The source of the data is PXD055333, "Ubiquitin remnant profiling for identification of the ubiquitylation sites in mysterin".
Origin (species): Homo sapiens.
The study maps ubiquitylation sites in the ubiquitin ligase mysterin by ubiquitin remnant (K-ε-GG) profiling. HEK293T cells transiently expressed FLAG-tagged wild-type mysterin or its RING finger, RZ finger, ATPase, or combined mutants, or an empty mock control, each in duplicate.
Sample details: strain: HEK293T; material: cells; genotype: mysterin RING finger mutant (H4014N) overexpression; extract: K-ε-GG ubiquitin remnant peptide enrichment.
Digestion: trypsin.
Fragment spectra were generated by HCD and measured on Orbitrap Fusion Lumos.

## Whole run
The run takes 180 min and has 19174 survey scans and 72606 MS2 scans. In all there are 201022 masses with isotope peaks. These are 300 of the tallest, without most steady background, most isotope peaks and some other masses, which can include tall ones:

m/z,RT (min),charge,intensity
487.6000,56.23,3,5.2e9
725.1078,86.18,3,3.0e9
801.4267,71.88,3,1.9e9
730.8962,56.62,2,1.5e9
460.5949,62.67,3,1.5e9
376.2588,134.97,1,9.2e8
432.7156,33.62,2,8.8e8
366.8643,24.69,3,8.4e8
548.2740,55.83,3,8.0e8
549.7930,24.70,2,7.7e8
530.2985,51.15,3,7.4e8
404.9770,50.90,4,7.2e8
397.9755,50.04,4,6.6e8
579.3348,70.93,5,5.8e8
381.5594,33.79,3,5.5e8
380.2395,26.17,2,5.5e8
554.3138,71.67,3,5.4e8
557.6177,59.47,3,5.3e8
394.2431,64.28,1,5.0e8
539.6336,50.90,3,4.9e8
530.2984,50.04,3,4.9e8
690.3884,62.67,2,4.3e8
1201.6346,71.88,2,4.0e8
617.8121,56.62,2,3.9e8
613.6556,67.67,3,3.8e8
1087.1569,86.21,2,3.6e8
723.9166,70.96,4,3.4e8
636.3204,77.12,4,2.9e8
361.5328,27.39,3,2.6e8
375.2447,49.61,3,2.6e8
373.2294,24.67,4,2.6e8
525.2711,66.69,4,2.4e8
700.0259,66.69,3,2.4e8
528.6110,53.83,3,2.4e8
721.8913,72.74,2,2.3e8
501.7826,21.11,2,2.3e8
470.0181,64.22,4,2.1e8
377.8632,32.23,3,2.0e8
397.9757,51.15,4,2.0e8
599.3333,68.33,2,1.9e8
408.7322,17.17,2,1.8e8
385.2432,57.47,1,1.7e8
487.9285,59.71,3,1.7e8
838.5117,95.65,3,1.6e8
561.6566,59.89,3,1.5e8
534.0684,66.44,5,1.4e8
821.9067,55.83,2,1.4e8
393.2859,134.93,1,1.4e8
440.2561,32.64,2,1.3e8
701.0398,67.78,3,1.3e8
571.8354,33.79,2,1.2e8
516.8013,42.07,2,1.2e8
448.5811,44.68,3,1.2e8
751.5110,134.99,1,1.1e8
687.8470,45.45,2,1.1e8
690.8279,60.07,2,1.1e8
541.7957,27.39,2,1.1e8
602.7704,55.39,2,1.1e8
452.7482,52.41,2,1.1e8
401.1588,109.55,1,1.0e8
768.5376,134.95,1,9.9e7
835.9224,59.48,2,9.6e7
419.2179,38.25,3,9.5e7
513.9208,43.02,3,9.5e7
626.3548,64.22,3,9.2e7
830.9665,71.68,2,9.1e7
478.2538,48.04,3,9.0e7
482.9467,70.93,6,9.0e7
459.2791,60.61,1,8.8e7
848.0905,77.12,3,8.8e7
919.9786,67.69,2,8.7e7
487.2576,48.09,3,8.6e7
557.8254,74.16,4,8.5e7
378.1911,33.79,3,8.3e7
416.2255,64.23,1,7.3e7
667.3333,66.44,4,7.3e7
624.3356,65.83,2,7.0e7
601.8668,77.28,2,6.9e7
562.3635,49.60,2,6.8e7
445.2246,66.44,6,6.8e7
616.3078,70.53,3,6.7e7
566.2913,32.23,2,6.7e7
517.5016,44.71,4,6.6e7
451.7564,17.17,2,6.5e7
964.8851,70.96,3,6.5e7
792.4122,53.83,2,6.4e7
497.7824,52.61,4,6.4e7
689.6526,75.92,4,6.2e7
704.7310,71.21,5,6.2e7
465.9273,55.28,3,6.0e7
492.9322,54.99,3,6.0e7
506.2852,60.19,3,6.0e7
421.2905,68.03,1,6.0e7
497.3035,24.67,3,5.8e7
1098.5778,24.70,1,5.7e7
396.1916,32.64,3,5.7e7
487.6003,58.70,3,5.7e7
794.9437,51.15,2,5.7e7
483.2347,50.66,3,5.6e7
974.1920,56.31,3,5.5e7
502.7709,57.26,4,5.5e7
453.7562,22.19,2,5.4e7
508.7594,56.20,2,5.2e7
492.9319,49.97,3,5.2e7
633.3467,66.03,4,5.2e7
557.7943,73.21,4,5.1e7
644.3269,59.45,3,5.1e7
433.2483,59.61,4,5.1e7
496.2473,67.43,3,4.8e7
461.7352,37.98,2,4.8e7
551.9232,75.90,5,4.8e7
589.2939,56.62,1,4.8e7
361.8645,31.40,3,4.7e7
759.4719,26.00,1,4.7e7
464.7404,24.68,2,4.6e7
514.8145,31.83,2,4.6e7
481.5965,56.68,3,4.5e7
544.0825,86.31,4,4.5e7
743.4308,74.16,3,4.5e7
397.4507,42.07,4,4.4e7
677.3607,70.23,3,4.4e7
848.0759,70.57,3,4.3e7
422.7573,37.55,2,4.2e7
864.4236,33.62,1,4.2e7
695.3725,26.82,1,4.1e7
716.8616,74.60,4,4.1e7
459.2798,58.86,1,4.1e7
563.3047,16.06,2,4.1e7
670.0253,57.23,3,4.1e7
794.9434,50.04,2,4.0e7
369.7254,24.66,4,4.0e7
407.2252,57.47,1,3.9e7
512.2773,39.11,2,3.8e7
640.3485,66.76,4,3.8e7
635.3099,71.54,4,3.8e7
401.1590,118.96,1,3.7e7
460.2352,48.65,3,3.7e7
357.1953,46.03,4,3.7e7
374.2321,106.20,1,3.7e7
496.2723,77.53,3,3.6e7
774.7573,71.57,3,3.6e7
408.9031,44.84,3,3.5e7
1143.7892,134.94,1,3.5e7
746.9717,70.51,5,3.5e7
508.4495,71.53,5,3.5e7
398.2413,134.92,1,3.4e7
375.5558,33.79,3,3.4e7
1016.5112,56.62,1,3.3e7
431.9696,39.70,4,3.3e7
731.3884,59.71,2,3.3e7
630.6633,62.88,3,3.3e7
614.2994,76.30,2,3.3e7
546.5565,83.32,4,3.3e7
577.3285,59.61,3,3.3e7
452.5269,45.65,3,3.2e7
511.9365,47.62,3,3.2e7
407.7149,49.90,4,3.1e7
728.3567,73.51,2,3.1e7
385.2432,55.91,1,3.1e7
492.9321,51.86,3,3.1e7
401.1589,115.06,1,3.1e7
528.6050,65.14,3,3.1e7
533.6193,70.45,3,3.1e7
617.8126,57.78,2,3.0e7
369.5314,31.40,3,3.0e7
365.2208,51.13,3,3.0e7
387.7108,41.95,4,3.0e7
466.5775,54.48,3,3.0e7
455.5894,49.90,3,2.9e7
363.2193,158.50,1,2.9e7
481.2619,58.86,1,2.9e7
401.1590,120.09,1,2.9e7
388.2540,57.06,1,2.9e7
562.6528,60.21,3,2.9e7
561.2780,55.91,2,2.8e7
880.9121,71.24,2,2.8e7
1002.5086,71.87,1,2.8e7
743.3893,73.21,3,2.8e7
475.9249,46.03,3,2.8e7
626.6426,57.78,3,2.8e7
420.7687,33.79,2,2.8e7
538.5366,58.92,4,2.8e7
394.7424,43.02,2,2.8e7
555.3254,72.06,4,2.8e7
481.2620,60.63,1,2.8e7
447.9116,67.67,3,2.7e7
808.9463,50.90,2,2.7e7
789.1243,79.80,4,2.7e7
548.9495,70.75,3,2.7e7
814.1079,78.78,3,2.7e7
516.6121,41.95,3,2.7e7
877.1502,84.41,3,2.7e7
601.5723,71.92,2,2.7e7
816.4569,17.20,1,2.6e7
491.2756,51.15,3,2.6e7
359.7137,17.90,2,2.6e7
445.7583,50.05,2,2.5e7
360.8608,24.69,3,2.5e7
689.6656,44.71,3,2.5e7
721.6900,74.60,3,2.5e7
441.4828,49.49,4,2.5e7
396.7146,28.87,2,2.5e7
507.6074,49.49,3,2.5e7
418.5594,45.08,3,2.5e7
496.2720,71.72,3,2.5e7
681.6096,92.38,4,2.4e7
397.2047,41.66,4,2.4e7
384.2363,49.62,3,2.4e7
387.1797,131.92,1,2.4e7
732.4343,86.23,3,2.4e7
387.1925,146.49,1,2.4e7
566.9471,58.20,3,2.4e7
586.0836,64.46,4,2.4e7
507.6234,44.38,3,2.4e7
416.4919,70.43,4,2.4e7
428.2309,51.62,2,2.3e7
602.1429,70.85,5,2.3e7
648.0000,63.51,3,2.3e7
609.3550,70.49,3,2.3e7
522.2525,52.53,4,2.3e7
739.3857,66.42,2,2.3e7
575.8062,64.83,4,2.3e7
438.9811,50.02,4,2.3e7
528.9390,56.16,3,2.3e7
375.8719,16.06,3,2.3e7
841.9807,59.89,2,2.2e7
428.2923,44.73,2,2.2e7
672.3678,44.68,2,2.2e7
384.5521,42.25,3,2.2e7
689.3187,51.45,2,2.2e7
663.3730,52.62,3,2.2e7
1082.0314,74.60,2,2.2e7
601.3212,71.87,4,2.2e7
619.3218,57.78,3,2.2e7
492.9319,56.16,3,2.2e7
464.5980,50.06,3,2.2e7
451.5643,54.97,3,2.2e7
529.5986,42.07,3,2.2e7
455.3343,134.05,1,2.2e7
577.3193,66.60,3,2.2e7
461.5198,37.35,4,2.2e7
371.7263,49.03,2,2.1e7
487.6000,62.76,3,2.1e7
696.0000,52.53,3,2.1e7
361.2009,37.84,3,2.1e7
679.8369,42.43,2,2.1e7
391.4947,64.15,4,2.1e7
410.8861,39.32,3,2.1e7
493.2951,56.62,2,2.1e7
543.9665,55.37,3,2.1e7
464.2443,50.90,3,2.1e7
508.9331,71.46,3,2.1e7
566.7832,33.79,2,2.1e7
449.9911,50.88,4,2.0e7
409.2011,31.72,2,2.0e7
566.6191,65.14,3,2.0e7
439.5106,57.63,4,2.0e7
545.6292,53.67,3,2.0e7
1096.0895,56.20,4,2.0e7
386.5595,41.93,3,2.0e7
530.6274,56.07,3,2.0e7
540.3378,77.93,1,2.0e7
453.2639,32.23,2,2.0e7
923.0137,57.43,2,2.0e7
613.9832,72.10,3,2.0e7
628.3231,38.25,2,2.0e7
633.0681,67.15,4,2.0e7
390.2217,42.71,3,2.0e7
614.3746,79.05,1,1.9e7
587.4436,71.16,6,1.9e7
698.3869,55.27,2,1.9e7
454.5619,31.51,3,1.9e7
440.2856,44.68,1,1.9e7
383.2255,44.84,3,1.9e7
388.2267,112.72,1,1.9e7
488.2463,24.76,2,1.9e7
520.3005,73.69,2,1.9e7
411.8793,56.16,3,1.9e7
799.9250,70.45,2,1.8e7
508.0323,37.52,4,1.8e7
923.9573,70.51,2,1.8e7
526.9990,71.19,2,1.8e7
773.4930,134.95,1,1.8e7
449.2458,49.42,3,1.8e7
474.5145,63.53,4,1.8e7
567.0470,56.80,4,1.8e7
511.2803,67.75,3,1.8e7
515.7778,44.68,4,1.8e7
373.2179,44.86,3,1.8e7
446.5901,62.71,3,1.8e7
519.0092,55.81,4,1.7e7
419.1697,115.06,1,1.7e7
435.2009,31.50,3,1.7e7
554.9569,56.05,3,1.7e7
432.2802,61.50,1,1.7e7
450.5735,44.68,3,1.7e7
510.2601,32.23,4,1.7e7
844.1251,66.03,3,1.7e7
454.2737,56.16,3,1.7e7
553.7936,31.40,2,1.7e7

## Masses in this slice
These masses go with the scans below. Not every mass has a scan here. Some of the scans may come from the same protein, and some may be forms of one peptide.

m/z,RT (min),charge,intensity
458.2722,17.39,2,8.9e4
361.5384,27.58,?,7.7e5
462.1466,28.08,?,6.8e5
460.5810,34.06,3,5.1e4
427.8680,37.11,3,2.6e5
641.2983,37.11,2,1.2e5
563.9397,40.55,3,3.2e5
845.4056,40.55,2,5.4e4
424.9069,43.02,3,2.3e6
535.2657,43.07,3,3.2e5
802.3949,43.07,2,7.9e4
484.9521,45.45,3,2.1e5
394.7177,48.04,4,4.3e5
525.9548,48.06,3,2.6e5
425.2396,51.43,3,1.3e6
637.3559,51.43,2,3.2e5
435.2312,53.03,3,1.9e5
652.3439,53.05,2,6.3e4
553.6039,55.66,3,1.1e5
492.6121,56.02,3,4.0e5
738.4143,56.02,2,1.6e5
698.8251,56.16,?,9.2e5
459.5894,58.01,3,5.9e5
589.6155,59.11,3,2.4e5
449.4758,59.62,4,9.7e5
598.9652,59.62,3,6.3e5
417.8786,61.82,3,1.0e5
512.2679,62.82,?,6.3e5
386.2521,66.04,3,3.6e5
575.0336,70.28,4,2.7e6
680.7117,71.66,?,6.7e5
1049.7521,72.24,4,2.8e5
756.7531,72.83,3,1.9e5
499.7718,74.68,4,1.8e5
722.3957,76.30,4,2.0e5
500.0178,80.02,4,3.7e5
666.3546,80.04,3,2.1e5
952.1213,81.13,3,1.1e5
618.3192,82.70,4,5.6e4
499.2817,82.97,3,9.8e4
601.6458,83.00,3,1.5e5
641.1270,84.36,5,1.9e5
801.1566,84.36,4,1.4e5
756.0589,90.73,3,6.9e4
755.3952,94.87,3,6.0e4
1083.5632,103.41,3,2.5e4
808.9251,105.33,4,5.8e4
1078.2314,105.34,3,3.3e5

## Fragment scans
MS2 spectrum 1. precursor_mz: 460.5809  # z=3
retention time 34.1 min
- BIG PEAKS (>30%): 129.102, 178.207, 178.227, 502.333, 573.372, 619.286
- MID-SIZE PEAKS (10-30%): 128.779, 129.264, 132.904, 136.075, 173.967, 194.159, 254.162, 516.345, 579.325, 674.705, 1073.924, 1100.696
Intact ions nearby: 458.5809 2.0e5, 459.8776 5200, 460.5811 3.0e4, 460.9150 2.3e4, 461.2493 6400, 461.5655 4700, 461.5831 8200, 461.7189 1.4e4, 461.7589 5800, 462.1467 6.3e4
Top candidate: RPYSDSTAK(gg)LK
Chance of being right: 90%
Protein: Prostate tumor-overexpressed gene 1 protein (PTOV1, Q86YD1)
Fragment annotation: 502.33 = y3, 573.37 = y4, 254.16 = b2, 619.29 = b5, 129.10 = y1-H2O, 136.08 = Y immonium

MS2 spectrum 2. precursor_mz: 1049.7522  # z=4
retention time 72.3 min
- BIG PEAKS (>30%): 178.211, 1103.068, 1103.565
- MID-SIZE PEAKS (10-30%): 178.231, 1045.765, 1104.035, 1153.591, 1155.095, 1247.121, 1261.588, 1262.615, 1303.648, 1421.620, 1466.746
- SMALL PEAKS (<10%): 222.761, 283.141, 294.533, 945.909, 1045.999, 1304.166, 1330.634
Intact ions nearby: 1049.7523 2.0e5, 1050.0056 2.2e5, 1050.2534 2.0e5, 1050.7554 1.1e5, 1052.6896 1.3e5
Top candidate: AFQYVETHGEVC(cam)PANWTPDSPTIKPSPAASK(gg)EYFQK as its M+1 isotope
Chance of being right: 55%
Not ruled out: none of these, probability 45%
Protein: Thioredoxin-dependent peroxide reductase, mitochondrial (PRDX3, P30048), if the peptide is right
Fragment annotation: 1103.07 = y19^2+, 1153.59 = y20^2+, 1303.65 = y22^2+, 1261.59 = b11, 1421.62 = b12, 283.14 = int(PAN), 1103.57 = y19^2+ isotope

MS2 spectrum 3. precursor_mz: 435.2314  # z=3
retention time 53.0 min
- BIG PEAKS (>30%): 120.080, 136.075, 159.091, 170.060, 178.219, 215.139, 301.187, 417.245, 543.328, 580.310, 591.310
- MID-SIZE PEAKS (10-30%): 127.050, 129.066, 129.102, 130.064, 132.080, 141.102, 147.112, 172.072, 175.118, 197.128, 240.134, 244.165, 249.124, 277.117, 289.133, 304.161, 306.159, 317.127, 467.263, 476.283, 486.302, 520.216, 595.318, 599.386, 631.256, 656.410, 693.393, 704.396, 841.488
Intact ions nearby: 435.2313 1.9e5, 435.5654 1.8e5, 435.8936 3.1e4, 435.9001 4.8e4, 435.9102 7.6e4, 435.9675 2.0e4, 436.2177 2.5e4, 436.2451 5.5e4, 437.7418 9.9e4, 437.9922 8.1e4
Top candidate: WFEGQLK(gg)GPK
Chance of being right: 99%
Protein: Kelch domain-containing protein 4 (KLHDC4, Q8TBB5)
Fragment annotation: 147.11 = y1, 244.17 = y2, 301.19 = y3, 543.33 = y4, 656.41 = y5, 841.49 = y7, 520.22 = b4, 129.10 = y1-H2O, 631.26 = b5-NH3, 306.16 = a2, 120.08 = F immonium, 159.09 = W immonium

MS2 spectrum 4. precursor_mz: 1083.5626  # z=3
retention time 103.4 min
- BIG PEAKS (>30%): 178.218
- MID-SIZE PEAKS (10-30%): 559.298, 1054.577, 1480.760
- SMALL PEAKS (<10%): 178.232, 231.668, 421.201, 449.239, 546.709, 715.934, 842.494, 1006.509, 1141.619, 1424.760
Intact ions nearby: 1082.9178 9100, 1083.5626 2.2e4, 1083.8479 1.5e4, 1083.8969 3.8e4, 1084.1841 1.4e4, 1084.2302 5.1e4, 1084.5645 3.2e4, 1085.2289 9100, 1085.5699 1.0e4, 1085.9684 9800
Top candidate: GLNVDQLNM(ox)LGEK(gg)LLGPNASPDGLIPWTR
Chance of being right: 60%
Not ruled out: none of these, probability 40%
Protein: Signal transducer and activator of transcription 1-alpha/beta (STAT1, P42224), if the peptide is right
Fragment annotation: 559.30 = y4, 842.49 = y7, 1054.58 = y9, 1141.62 = y10, 1480.76 = y14

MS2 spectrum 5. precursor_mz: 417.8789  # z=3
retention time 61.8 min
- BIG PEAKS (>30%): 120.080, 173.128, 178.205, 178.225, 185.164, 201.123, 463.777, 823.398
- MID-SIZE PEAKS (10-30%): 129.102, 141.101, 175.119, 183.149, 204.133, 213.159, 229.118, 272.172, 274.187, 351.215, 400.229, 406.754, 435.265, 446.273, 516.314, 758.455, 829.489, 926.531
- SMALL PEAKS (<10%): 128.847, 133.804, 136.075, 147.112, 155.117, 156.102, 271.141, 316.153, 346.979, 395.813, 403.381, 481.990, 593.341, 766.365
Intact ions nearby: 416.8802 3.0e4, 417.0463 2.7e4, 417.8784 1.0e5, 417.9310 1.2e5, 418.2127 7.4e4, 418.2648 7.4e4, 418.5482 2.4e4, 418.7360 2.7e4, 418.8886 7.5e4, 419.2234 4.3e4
Top candidate: DLSLDDFK(gg)GK
Chance of being right: 99%
Protein: Thioredoxin-dependent peroxide reductase, mitochondrial (PRDX3, P30048)
Fragment annotation: 147.11 = y1, 204.13 = y2, 446.27 = y3, 593.34 = y4, 823.40 = y6, 229.12 = b2, 316.15 = b3, 129.10 = y1-H2O, 201.12 = a2, 120.08 = F immonium

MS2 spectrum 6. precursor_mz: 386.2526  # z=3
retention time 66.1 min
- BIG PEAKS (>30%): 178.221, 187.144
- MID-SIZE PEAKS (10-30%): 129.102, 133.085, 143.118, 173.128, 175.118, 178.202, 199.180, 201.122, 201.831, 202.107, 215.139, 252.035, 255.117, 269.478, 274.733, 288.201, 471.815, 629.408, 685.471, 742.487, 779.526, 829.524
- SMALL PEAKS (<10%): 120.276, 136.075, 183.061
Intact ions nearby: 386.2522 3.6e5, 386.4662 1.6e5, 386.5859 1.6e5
Top candidate: TLLSLK(gg)VLR
Chance of being right: 99%
Protein: Importin-11 (IPO11, Q9UI26)
Fragment annotation: 175.12 = y1, 288.20 = y2, 629.41 = y4, 742.49 = y5, 829.52 = y6, 471.82 = y7^2+, 215.14 = b2, 187.14 = a2, 173.13 = int(LS-CO), 201.12 = int(LS)

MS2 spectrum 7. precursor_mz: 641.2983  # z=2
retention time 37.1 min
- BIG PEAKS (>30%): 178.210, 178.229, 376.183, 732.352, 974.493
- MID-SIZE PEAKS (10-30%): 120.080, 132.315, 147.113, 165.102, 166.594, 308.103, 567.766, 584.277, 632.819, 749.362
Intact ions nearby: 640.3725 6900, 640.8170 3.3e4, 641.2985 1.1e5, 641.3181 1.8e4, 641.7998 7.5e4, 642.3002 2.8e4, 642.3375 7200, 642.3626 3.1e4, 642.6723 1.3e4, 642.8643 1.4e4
Top candidate: FC(cam)K(gg)ENINDK
Chance of being right: 99%
Protein: Signal transducer and activator of transcription 1-alpha/beta (STAT1, P42224)
Fragment annotation: 147.11 = y1, 376.18 = y3, 732.35 = y6, 974.49 = y7, 567.77 = y8^2+, 308.10 = b2, 120.08 = F immonium

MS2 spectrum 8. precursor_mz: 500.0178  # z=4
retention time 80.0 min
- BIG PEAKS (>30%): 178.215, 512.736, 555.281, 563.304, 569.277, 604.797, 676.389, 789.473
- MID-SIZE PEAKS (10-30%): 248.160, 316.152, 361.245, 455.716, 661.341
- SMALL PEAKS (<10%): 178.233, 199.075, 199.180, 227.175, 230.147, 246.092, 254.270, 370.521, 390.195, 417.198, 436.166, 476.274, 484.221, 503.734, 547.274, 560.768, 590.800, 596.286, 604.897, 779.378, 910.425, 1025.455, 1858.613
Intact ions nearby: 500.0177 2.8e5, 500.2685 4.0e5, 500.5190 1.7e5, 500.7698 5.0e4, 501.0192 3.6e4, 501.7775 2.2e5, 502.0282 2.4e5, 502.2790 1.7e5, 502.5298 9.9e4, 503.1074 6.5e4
Top candidate: K(gg)N(deam)GGLGHMNIALLSDLTK
Chance of being right: 90%
Protein: Thioredoxin-dependent peroxide reductase, mitochondrial (PRDX3, P30048)
Fragment annotation: 248.16 = y2, 361.25 = y3, 476.27 = y4, 563.30 = y5, 676.39 = y6, 789.47 = y7, 779.38 = b7, 390.20 = b7^2+, 910.43 = b8, 455.72 = b8^2+, 512.74 = b9^2+, 569.28 = b10^2+, 604.80 = b11^2+, 661.34 = b12^2+, 230.15 = y2-H2O, 503.73 = b9-H2O^2+, 560.77 = b10-NH3^2+, 596.29 = b11-NH3^2+, 199.18 = int(LL-CO), 227.18 = int(LL), 246.09 = int(MN), 316.15 = int(LSD), 417.20 = int(SDLT)

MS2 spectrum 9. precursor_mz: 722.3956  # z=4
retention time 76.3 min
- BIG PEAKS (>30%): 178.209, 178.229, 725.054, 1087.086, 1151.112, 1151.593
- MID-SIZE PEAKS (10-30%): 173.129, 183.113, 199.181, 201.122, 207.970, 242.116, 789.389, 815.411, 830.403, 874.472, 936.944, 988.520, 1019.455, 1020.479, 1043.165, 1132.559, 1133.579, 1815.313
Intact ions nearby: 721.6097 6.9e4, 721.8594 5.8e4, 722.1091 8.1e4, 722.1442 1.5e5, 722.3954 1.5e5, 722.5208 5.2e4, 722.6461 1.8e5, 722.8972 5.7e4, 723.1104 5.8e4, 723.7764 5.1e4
Top candidate: VTASLLGAPSK(gg)TSSLLILTENENEKR as its M+1 isotope
Chance of being right: 60%
Not ruled out: none of these, probability 40%
Protein: Serine/threonine-protein kinase MRCK beta (CDC42BPB, Q9Y5S2), if the peptide is right
Fragment annotation: 789.39 = y6, 1019.46 = y8, 1132.56 = y9, 1087.09 = y18^2+, 725.05 = y18^3+, 1151.11 = y20^2+, 201.12 = b2, 183.11 = b2-H2O, 173.13 = a2

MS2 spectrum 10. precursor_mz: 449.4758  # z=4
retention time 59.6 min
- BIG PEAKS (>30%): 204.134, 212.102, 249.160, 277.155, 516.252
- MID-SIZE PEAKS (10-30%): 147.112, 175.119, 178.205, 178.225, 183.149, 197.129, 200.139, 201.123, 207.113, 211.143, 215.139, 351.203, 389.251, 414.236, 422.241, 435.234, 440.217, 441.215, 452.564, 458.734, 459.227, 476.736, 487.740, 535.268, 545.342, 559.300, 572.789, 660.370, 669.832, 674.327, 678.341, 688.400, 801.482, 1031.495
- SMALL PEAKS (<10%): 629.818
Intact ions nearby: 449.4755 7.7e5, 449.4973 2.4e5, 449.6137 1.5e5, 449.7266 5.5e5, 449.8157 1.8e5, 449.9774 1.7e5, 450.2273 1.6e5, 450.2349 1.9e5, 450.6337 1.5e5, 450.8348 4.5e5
Top candidate: YLYPNIDK(gg)DHAFGK
Chance of being right: 99%
Protein: Signal transducer and activator of transcription 1-alpha/beta (STAT1, P42224)
Fragment annotation: 147.11 = y1, 204.13 = y2, 351.20 = y3, 422.24 = y4, 559.30 = y5, 674.33 = y6, 458.73 = y7^2+, 1031.50 = y8, 516.25 = y8^2+, 572.79 = y9^2+, 629.82 = y10^2+, 678.34 = y11^2+, 452.56 = y11^3+, 277.16 = b2, 440.22 = b3, 669.83 = y11-NH3^2+, 249.16 = a2, 212.10 = int(PN)

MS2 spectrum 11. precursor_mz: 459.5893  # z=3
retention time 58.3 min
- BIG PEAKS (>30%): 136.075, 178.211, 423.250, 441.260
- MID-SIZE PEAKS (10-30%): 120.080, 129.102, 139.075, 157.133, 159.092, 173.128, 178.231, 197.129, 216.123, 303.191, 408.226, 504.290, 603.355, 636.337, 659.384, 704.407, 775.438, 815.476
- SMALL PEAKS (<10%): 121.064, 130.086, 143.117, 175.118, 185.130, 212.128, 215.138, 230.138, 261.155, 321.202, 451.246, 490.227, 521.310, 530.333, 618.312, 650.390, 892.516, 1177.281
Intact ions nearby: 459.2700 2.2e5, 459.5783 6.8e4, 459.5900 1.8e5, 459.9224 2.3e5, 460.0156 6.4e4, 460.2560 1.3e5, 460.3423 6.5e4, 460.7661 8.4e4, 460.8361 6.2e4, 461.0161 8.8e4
Top candidate: KFLDVTLEAAGGR
Chance of being right: 70%
Not ruled out: none of these, probability 30%
Protein: Kelch-like protein 21 (KLHL21, Q9UJP4), if the peptide is right
Fragment annotation: 175.12 = y1, 216.12 = y5^2+, 504.29 = b4, 603.36 = b5, 704.41 = b6, 120.08 = F immonium

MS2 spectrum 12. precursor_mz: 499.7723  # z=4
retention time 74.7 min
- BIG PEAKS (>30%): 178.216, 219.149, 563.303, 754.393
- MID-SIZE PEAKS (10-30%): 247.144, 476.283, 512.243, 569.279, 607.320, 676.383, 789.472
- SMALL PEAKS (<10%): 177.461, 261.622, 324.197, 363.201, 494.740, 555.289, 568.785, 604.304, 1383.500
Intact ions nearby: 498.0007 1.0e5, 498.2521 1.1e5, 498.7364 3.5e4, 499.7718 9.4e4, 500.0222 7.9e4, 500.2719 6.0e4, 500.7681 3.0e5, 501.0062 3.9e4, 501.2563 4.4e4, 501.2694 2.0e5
Against scan 8, the neutral mass is about 0.98 Da lighter. Recurring here: that scan's y5, y6 and y7. Shifted by that mass, divided by the ion's charge: that scan's b9^2+ to 512.24, b10^2+ to 568.79, b11^2+ to 604.30.
Top candidate: K(gg)NGGLGHMNIALLSDLTK
Chance of being right: 90%
Protein: Thioredoxin-dependent peroxide reductase, mitochondrial (PRDX3, P30048)
Fragment annotation: 563.30 = y5, 676.38 = y6, 789.47 = y7, 512.24 = b9^2+, 568.79 = b10^2+, 604.30 = b11^2+
Likely interfering peptide: FVFMLSTR (2+), giving 247.14 = b2, 363.20 = y3, 476.28 = y4, 607.32 = y5, 754.39 = y6

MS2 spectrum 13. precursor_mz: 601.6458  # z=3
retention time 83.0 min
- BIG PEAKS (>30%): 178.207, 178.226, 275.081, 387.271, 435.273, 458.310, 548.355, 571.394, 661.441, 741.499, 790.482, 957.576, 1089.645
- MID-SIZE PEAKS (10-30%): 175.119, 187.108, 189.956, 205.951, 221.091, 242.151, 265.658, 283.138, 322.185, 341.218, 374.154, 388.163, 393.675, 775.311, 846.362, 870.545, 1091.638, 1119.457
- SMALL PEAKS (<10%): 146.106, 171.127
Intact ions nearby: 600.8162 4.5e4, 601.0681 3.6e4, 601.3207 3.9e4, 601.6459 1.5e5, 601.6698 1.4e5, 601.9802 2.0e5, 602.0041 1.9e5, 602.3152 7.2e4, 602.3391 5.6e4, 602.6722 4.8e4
Top candidate: C(cam)K(gg)DAWASEGLLAVLR
Chance of being right: 99%
Protein: RCC1 domain-containing protein 1 (RCCD1, A6NED2)
Fragment annotation: 175.12 = y1, 387.27 = y3, 458.31 = y4, 571.39 = y5, 741.50 = y7, 870.55 = y8, 957.58 = y9, 388.16 = b5^2+, 846.36 = b6, 1119.46 = b9

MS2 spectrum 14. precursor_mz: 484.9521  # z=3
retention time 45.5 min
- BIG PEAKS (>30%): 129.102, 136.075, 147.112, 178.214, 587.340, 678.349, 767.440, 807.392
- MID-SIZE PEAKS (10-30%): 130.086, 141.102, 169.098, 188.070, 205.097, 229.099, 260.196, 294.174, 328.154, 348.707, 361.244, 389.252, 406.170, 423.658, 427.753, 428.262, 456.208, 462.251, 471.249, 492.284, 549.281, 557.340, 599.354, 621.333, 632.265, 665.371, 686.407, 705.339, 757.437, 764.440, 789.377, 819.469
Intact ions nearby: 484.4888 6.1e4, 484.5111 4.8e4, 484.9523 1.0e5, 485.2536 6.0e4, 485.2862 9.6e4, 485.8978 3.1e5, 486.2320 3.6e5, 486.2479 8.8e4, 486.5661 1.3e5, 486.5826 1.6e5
Top candidate: K(gg)KEVPAVPETLK
Chance of being right: 65%
Not ruled out: KK(gg)EVPAVPETLK, probability 35%
Positional isomers that this scan does not fully resolve.
Protein: Large ribosomal subunit protein uL30 (RPL7, P18124)
Fragment annotation for the first candidate: 147.11 = y1, 260.20 = y2, 361.24 = y3, 587.34 = y5, 294.17 = y5^2+, 686.41 = y6, 427.75 = y8^2+, 599.35 = b4, 348.71 = b5^2+, 767.44 = b6, 129.10 = y1-H2O, 130.09 = y1-NH3

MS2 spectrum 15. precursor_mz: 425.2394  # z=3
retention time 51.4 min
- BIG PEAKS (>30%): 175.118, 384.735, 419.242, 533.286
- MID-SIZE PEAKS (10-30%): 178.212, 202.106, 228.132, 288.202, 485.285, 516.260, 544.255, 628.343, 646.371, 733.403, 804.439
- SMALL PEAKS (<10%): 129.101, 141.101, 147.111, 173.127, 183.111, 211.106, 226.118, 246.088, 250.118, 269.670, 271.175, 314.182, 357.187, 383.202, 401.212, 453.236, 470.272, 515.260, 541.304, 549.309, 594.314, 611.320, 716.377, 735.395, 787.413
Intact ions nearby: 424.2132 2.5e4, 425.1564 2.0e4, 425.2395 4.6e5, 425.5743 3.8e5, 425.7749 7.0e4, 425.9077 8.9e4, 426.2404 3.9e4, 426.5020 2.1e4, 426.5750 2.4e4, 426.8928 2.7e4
Top candidate: LNK(gg)ASINMLR
Chance of being right: 99%
Protein: Large ribosomal subunit protein uL30 (RPL7, P18124)
Fragment annotation: 175.12 = y1, 288.20 = y2, 419.24 = y3, 533.29 = y4, 646.37 = y5, 733.40 = y6, 804.44 = y7, 228.13 = b2, 470.27 = b3, 541.30 = b4, 628.34 = b5, 271.18 = y2-NH3, 516.26 = y4-NH3, 716.38 = y6-NH3, 787.41 = y7-NH3, 211.11 = b2-NH3, 611.32 = b5-NH3, 246.09 = int(NM), 314.18 = int(K(gg)A), 357.19 = int(NK(gg)), 383.20 = int(K(gg)AS-H2O), 401.21 = int(K(gg)AS), 515.26 = int(NK(gg)AS)

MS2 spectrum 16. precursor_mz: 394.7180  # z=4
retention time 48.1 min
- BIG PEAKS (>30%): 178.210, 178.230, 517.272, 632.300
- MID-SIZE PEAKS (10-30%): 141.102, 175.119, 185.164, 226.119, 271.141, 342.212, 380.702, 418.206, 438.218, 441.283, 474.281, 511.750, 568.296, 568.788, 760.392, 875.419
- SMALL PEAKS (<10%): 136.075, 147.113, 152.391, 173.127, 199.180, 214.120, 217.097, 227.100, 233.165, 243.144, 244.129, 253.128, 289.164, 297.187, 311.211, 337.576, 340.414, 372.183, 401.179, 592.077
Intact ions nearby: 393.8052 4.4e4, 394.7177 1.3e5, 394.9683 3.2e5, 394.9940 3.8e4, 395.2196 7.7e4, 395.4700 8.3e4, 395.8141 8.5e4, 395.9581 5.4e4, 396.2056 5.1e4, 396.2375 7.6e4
Top candidate: VK(gg)VLFDKDVNER
Chance of being right: 99%
Protein: Signal transducer and activator of transcription 1-alpha/beta (STAT1, P42224)
Fragment annotation: 175.12 = y1, 418.21 = y3, 517.27 = y4, 632.30 = y5, 760.39 = y6, 380.70 = y6^2+, 875.42 = y7, 438.22 = y7^2+, 511.75 = y8^2+, 568.30 = y9^2+, 342.21 = b2, 441.28 = b3, 401.18 = y3-NH3, 372.18 = y6-NH3^2+, 214.12 = int(VN), 244.13 = int(DK)

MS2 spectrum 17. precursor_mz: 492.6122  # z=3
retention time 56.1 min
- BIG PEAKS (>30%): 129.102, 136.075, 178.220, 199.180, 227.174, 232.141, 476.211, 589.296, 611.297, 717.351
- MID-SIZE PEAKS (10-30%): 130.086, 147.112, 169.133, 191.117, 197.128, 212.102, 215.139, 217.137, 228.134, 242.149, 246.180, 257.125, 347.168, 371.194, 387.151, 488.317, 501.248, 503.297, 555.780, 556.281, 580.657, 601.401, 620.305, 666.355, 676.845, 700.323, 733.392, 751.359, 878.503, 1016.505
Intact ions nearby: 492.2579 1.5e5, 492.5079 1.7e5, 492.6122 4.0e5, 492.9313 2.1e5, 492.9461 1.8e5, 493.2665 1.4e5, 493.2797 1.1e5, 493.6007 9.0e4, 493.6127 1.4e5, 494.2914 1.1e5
Top candidate: LQELNYNLK(gg)VK
Chance of being right: 99%
Protein: Signal transducer and activator of transcription 1-alpha/beta (STAT1, P42224)
Fragment annotation: 147.11 = y1, 246.18 = y2, 488.32 = y3, 601.40 = y4, 878.50 = y6, 242.15 = b2, 371.19 = b3, 129.10 = y1-H2O, 130.09 = y1-NH3, 136.08 = Y immonium

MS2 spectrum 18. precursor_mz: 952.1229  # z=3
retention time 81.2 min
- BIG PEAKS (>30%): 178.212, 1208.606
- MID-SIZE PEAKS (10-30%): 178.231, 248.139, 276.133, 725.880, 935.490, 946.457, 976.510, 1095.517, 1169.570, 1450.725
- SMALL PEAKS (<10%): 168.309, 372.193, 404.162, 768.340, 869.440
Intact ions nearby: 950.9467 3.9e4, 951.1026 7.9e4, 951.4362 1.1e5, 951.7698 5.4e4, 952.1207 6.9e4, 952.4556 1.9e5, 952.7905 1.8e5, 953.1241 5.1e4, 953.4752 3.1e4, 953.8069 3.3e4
Top candidate: QFLEC(cam)AQNQGDIK(gg)LC(cam)EGFNEVLK
Chance of being right: 60%
Not ruled out: none of these, probability 40%
Protein: Coiled-coil-helix-coiled-coil-helix domain-containing protein 2 (CHCHD2, Q9Y6H1), if the peptide is right
Fragment annotation: 935.49 = y8, 1095.52 = y9, 1208.61 = y10, 1450.73 = y11, 725.88 = y11^2+, 276.13 = b2, 372.19 = b3-NH3, 248.14 = a2, 946.46 = precursor-NH3^3+

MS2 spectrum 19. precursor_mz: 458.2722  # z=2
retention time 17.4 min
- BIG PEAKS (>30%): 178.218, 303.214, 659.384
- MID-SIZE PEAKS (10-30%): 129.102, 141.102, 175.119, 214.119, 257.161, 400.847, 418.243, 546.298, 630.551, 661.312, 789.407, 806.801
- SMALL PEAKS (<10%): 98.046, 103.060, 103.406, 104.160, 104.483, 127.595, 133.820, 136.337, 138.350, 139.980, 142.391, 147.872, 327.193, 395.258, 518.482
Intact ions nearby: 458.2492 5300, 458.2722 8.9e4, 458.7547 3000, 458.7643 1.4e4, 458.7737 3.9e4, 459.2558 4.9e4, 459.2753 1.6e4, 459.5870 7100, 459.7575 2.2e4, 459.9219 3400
Top candidate: KQLQDKR
Chance of being right: 99%
Protein: Guanine nucleotide-binding protein-like 1 (GNL1, P36915)
Fragment annotation: 175.12 = y1, 303.21 = y2, 418.24 = y3, 546.30 = y4, 659.38 = y5, 257.16 = b2

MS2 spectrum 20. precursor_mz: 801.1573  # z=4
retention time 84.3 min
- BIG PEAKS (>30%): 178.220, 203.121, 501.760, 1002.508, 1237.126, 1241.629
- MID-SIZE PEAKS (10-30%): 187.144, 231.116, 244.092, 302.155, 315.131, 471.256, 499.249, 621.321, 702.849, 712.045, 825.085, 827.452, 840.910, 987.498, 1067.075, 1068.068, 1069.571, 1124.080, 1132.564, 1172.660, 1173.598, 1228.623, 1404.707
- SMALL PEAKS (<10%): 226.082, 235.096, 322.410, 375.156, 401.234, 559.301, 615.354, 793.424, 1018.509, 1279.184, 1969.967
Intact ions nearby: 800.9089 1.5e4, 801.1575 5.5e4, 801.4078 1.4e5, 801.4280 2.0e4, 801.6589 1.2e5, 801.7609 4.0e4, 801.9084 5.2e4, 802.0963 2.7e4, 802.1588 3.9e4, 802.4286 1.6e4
Top candidate: VMAAENIPENPLK(gg)YLYPNIDKDHAFGK
Chance of being right: 90%
Protein: Signal transducer and activator of transcription 1-alpha/beta (STAT1, P42224)
Fragment annotation: 559.30 = y5, 1241.63 = y11, 621.32 = y11^2+, 1404.71 = y12, 702.85 = y12^2+, 840.91 = y14^2+, 1067.08 = y17^2+, 1124.08 = y18^2+, 1237.13 = y20^2+, 825.09 = y20^3+, 231.12 = b2, 302.16 = b3, 1228.62 = y20-NH3^2+, 203.12 = a2, 226.08 = int(EN-H2O), 244.09 = int(EN), 315.13 = int(AEN), 471.26 = int(NIDK), 793.42 = int(PENPLK(gg))

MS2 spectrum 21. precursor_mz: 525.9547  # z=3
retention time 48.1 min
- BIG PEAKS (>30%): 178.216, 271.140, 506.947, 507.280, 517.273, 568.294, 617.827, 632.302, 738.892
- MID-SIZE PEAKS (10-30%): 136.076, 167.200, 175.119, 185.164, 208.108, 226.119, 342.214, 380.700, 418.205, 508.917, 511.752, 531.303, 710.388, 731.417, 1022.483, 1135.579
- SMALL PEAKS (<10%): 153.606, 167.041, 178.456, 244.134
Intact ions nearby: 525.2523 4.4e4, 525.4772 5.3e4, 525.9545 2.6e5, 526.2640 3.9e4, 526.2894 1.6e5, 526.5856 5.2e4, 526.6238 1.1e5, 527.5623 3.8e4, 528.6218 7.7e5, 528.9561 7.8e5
The same neutral mass as scan 16, in a different charge state and at about the same time. Shared peaks include scan 16's b2, y1, y3, y4, y5, y6^2+, y8^2+ and y9^2+.
Top candidate: VK(gg)VLFDKDVNER
Chance of being right: 99%
Protein: Signal transducer and activator of transcription 1-alpha/beta (STAT1, P42224)
Fragment annotation: 175.12 = y1, 418.21 = y3, 517.27 = y4, 632.30 = y5, 380.70 = y6^2+, 1022.48 = y8, 511.75 = y8^2+, 1135.58 = y9, 568.29 = y9^2+, 617.83 = y10^2+, 738.89 = y11^2+, 342.21 = b2

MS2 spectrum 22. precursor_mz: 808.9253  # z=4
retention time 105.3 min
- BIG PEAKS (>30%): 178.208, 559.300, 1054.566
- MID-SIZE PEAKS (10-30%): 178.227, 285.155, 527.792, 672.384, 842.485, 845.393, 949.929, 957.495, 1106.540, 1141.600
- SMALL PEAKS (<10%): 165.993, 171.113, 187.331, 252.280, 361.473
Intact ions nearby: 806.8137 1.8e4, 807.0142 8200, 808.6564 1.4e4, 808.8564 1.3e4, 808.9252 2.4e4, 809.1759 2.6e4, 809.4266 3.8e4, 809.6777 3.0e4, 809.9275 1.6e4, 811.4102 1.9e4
Top candidate: GLNVDQLNMLGEK(gg)LLGPNASPDGLIPWTR
Chance of being right: 90%
Protein: Signal transducer and activator of transcription 1-alpha/beta (STAT1, P42224)
Fragment annotation: 559.30 = y4, 672.38 = y5, 842.49 = y7, 1054.57 = y9, 527.79 = y9^2+, 1141.60 = y10, 171.11 = b2, 285.16 = b3

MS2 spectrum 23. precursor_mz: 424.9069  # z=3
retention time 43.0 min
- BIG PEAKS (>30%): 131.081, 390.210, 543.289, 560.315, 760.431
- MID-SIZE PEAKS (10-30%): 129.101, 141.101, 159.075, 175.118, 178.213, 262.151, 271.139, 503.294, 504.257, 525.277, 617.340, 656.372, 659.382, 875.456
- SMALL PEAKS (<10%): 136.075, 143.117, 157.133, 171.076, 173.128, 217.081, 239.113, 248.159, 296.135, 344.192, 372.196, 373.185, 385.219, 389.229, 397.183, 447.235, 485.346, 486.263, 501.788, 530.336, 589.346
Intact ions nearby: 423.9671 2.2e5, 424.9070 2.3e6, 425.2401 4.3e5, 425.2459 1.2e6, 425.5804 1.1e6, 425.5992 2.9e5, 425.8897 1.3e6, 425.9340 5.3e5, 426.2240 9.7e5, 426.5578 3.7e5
Top candidate: K(gg)FNILGTHTK
Chance of being right: 99%
Protein: Signal transducer and activator of transcription 1-alpha/beta (STAT1, P42224)
Fragment annotation: 248.16 = y2, 385.22 = y3, 486.26 = y4, 543.29 = y5, 656.37 = y6, 344.19 = y9^3+, 390.21 = b2, 504.26 = b3, 617.34 = b4, 129.10 = y1-H2O, 525.28 = y5-H2O, 372.20 = b2-H2O, 373.19 = b2-NH3, 589.35 = a4, 296.14 = int(GTH), 397.18 = int(GTHT)

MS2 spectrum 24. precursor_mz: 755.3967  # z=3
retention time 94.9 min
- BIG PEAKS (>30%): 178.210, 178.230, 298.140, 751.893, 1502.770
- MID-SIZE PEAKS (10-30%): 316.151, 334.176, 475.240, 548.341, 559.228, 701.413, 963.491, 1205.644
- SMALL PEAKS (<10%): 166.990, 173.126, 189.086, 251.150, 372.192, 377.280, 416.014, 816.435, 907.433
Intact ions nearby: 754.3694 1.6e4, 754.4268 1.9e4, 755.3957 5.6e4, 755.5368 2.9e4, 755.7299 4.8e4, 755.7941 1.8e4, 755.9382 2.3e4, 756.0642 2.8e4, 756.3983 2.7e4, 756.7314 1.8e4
Top candidate: DTVYAVIPAEK(gg)FDLIWNR
Chance of being right: 90%
Protein: ATP synthase mitochondrial F1 complex assembly factor 1 (ATPAF1, Q5TC12)
Fragment annotation: 475.24 = y3, 701.41 = y5, 816.44 = y6, 963.49 = y7, 1205.64 = y8, 1502.77 = y11, 751.89 = y11^2+, 316.15 = b3, 298.14 = b3-H2O, 189.09 = a2, 334.18 = int(VYA)

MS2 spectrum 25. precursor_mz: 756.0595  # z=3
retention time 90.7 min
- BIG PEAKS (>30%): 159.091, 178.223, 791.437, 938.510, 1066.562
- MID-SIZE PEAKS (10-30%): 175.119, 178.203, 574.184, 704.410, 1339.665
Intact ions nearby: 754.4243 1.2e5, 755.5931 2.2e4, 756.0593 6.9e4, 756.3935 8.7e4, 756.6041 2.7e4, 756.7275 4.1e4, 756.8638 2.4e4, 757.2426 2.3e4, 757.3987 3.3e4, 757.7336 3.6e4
Top candidate: WAQLSEVLSWQFSSVTK(gg)R
Chance of being right: 90%
Protein: Signal transducer and activator of transcription 1-alpha/beta (STAT1, P42224)
Fragment annotation: 175.12 = y1, 704.41 = y5, 791.44 = y6, 938.51 = y7, 1066.56 = y8, 1339.67 = y10, 159.09 = W immonium

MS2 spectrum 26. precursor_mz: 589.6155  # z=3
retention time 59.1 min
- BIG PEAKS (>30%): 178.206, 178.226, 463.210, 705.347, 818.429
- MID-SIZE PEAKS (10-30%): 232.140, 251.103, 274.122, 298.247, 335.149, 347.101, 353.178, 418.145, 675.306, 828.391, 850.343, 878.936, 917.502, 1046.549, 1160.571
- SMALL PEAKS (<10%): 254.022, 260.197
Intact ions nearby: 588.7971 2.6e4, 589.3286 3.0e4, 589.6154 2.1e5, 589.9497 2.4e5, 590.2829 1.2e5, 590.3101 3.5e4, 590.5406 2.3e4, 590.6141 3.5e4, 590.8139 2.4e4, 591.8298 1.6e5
Top candidate: LC(cam)EGFNEVLK(gg)QC(cam)R
Chance of being right: 99%
Protein: Coiled-coil-helix-coiled-coil-helix domain-containing protein 2 (CHCHD2, Q9Y6H1)
Fragment annotation: 335.15 = y2, 463.21 = y3, 705.35 = y4, 353.18 = y4^2+, 818.43 = y5, 917.50 = y6, 1046.55 = y7, 1160.57 = y8, 274.12 = b2, 850.34 = b7, 347.10 = int(C(cam)EG)

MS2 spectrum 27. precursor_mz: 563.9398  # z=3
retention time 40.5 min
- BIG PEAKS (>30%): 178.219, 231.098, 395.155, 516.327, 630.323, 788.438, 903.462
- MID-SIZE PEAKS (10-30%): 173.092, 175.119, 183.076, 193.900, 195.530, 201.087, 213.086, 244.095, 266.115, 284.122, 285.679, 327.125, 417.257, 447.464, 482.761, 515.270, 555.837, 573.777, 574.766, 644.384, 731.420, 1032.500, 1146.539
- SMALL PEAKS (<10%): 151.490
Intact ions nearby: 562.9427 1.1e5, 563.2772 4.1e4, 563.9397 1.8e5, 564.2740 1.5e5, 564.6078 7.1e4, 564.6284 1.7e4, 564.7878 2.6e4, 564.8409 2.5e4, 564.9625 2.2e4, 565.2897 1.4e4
Top candidate: EATELNEDGSQVK(gg)R
Chance of being right: 99%
Protein: RCC1 domain-containing protein 1 (RCCD1, A6NED2)
Fragment annotation: 175.12 = y1, 417.26 = y2, 516.33 = y3, 644.38 = y4, 731.42 = y5, 788.44 = y6, 903.46 = y7, 1032.50 = y8, 1146.54 = y9, 573.78 = y9^2+, 630.32 = y10^2+, 201.09 = b2, 183.08 = b2-H2O, 284.12 = b3-H2O, 173.09 = a2, 213.09 = int(TE-H2O), 231.10 = int(TE), 244.10 = int(NE)

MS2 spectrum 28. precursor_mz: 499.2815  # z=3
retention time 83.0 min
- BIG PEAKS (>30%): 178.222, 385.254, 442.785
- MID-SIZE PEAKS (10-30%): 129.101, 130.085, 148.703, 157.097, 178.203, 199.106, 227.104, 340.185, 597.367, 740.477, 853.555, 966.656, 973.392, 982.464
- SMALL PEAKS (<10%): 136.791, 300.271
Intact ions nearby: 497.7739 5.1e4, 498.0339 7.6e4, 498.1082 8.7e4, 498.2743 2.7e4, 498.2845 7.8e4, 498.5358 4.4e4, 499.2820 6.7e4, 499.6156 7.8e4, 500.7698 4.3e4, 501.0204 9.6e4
Top candidate: DGMPELLK(gg)LPLR
Chance of being right: 90%
Protein: Aprataxin (APTX, Q7Z2E3)
Fragment annotation: 385.25 = y3, 740.48 = y5, 853.56 = y6, 966.66 = y7, 340.19 = int(PEL)

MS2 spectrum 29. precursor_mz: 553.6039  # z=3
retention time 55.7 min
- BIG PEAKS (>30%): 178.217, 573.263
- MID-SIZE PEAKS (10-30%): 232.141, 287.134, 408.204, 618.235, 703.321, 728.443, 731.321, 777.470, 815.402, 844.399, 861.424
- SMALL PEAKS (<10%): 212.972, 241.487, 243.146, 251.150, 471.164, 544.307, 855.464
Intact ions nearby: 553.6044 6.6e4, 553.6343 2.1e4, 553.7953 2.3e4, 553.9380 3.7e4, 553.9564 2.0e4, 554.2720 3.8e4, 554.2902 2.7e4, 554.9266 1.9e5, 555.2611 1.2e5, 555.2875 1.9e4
Top candidate: HSDMFLLK(gg)PEDGR
Chance of being right: 99%
Protein: Kelch domain-containing protein 4 (KLHDC4, Q8TBB5)
Fragment annotation: 232.14 = y2, 573.26 = y5, 287.13 = y5^2+, 815.40 = y6, 408.20 = y6^2+, 471.16 = b4, 618.24 = b5, 731.32 = b6, 844.40 = b7, 703.32 = a6

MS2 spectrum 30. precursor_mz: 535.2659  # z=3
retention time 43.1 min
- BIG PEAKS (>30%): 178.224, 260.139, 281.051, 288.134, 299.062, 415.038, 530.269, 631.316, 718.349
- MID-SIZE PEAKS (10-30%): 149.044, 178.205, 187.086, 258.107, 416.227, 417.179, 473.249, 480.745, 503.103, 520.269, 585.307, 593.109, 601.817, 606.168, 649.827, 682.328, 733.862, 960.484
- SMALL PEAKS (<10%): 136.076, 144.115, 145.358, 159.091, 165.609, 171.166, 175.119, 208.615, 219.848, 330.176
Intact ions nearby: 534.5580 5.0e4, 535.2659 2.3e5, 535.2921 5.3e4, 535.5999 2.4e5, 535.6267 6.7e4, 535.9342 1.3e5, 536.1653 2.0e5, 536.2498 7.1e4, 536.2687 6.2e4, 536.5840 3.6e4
Top candidate: TWEQVK(gg)STGGPSGR
Chance of being right: 99%
Protein: Kelch domain-containing protein 4 (KLHDC4, Q8TBB5)
Fragment annotation: 175.12 = y1, 416.23 = y4, 208.62 = y4^2+, 473.25 = y5, 530.27 = y6, 631.32 = y7, 718.35 = y8, 960.48 = y9, 480.75 = y9^2+, 288.13 = b2, 417.18 = b3, 585.31 = y11-H2O^2+, 649.83 = y12-H2O^2+, 260.14 = a2, 258.11 = int(EQ), 330.18 = int(K(gg)S), 159.09 = W immonium

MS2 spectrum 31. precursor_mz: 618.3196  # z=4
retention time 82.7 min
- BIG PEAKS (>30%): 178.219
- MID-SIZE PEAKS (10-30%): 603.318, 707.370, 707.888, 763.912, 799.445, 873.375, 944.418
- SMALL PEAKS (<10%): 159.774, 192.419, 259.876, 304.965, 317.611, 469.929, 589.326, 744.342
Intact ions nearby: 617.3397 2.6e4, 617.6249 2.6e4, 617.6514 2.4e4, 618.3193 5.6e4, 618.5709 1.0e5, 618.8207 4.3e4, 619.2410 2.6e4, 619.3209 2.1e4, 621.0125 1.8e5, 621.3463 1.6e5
Top candidate: KEEEDLEALIAHFQTLDAK(gg)R
Chance of being right: 90%
Protein: Kelch domain-containing protein 4 (KLHDC4, Q8TBB5)
Fragment annotation: 603.32 = y4, 707.37 = y11^2+, 763.91 = y12^2+, 799.45 = y13^2+, 744.34 = b6, 873.38 = b7, 944.42 = b8

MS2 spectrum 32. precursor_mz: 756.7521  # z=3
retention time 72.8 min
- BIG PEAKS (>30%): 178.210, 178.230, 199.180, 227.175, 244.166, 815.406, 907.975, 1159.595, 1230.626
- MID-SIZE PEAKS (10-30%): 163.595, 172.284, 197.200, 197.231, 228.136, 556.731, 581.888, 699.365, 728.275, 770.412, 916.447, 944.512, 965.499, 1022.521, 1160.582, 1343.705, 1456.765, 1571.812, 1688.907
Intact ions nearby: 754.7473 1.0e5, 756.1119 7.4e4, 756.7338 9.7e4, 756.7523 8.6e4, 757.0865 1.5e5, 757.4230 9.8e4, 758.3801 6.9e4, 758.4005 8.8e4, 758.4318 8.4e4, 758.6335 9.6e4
Top candidate: IIINPSSSLLASQDETK(gg)LPK
Chance of being right: 90%
Protein: E3 ubiquitin-protein ligase RNF216 (RNF216, Q9NWF9)
Fragment annotation: 244.17 = y2, 944.51 = y7, 1159.60 = y9, 1230.63 = y10, 1343.71 = y11, 907.98 = y16^2+, 227.18 = b2, 199.18 = a2, 228.14 = int(IN)

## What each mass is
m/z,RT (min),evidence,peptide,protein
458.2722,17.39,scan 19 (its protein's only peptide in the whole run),KQLQDKR,GNL1 (rests on one peptide)
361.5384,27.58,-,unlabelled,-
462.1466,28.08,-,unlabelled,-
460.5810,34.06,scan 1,RPYSDSTAK(gg)LK,PTOV1
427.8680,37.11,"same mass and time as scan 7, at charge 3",FC(cam)K(gg)ENINDK,STAT1
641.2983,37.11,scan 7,FC(cam)K(gg)ENINDK,STAT1
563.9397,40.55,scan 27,EATELNEDGSQVK(gg)R,RCCD1
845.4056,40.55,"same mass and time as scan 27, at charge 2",EATELNEDGSQVK(gg)R,RCCD1
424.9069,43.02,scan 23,K(gg)FNILGTHTK,STAT1
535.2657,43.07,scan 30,TWEQVK(gg)STGGPSGR,KLHDC4
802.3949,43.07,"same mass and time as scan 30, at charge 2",TWEQVK(gg)STGGPSGR,KLHDC4
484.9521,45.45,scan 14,K(gg)KEVPAVPETLK (site uncertain),RPL7
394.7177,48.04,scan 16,VK(gg)VLFDKDVNER,STAT1
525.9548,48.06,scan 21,VK(gg)VLFDKDVNER,STAT1
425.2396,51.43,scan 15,LNK(gg)ASINMLR,RPL7
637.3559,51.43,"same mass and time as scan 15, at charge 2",LNK(gg)ASINMLR,RPL7
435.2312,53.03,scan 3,WFEGQLK(gg)GPK,KLHDC4
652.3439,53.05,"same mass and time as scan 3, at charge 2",WFEGQLK(gg)GPK,KLHDC4
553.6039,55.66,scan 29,HSDMFLLK(gg)PEDGR,KLHDC4
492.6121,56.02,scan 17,LQELNYNLK(gg)VK,STAT1
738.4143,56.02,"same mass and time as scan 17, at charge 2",LQELNYNLK(gg)VK,STAT1
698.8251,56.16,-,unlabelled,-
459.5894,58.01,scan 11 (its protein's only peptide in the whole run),KFLDVTLEAAGGR (uncertain),"KLHL21, if the peptide is right (rests on one peptide)"
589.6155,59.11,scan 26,LC(cam)EGFNEVLK(gg)QC(cam)R,CHCHD2
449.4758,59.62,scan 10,YLYPNIDK(gg)DHAFGK,STAT1
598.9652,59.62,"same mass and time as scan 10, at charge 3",YLYPNIDK(gg)DHAFGK,STAT1
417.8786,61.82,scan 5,DLSLDDFK(gg)GK,PRDX3
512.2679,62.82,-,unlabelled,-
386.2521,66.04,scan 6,TLLSLK(gg)VLR,IPO11
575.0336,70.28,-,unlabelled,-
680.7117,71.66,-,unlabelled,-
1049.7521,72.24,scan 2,AFQYVETHGEVC(cam)PANWTPDSPTIKPSPAASK(gg)EYFQK as its M+1 isotope (uncertain),"PRDX3, if the peptide is right"
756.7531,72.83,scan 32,IIINPSSSLLASQDETK(gg)LPK,RNF216
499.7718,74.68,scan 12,K(gg)NGGLGHMNIALLSDLTK,PRDX3
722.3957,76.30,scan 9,VTASLLGAPSK(gg)TSSLLILTENENEKR as its M+1 isotope (uncertain),"CDC42BPB, if the peptide is right"
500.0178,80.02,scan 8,K(gg)N(deam)GGLGHMNIALLSDLTK,PRDX3
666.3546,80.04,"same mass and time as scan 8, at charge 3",K(gg)N(deam)GGLGHMNIALLSDLTK,PRDX3
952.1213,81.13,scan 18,QFLEC(cam)AQNQGDIK(gg)LC(cam)EGFNEVLK (uncertain),"CHCHD2, if the peptide is right"
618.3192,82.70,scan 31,KEEEDLEALIAHFQTLDAK(gg)R,KLHDC4
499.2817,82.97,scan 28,DGMPELLK(gg)LPLR,APTX
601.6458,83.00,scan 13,C(cam)K(gg)DAWASEGLLAVLR,RCCD1
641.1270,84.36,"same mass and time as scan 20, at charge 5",VMAAENIPENPLK(gg)YLYPNIDKDHAFGK,STAT1
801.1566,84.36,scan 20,VMAAENIPENPLK(gg)YLYPNIDKDHAFGK,STAT1
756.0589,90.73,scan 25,WAQLSEVLSWQFSSVTK(gg)R,STAT1
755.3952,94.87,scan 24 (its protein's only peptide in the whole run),DTVYAVIPAEK(gg)FDLIWNR,ATPAF1 (rests on one peptide)
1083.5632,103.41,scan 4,GLNVDQLNM(ox)LGEK(gg)LLGPNASPDGLIPWTR (uncertain),"STAT1, if the peptide is right"
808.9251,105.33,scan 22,GLNVDQLNMLGEK(gg)LLGPNASPDGLIPWTR,STAT1
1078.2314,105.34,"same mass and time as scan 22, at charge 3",GLNVDQLNMLGEK(gg)LLGPNASPDGLIPWTR,STAT1

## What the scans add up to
- Scans 3, 29, 30 and 31: 4 peptides of Kelch domain-containing protein 4 (KLHDC4, Q8TBB5). These scans cover residues 31-50, 164-177, 265-277 and 342-351 of its 520 residues.
- Scans 5, 8 and 12: 2 peptides of Thioredoxin-dependent peroxide reductase, mitochondrial (PRDX3, P30048). These scans cover residues 84-93 and 149-166 of its 256 residues. Scan 2 may belong here too.
- Scans 7, 10, 16, 17, 20, 21, 22, 23 and 25: 8 peptides of Signal transducer and activator of transcription 1-alpha/beta (STAT1, P42224). These scans cover residues 351-371, 379-388, 495-550 and 653-679 of its 750 residues. Scan 4 may belong here too.
- Scans 13 and 27: 2 peptides of RCC1 domain-containing protein 1 (RCCD1, A6NED2). These scans cover residues 73-87 and 259-272 of its 376 residues.
- Scans 14 and 15: 2 peptides of Large ribosomal subunit protein uL30 (RPL7, P18124). These scans cover residues 8-19 and 125-134 of its 248 residues.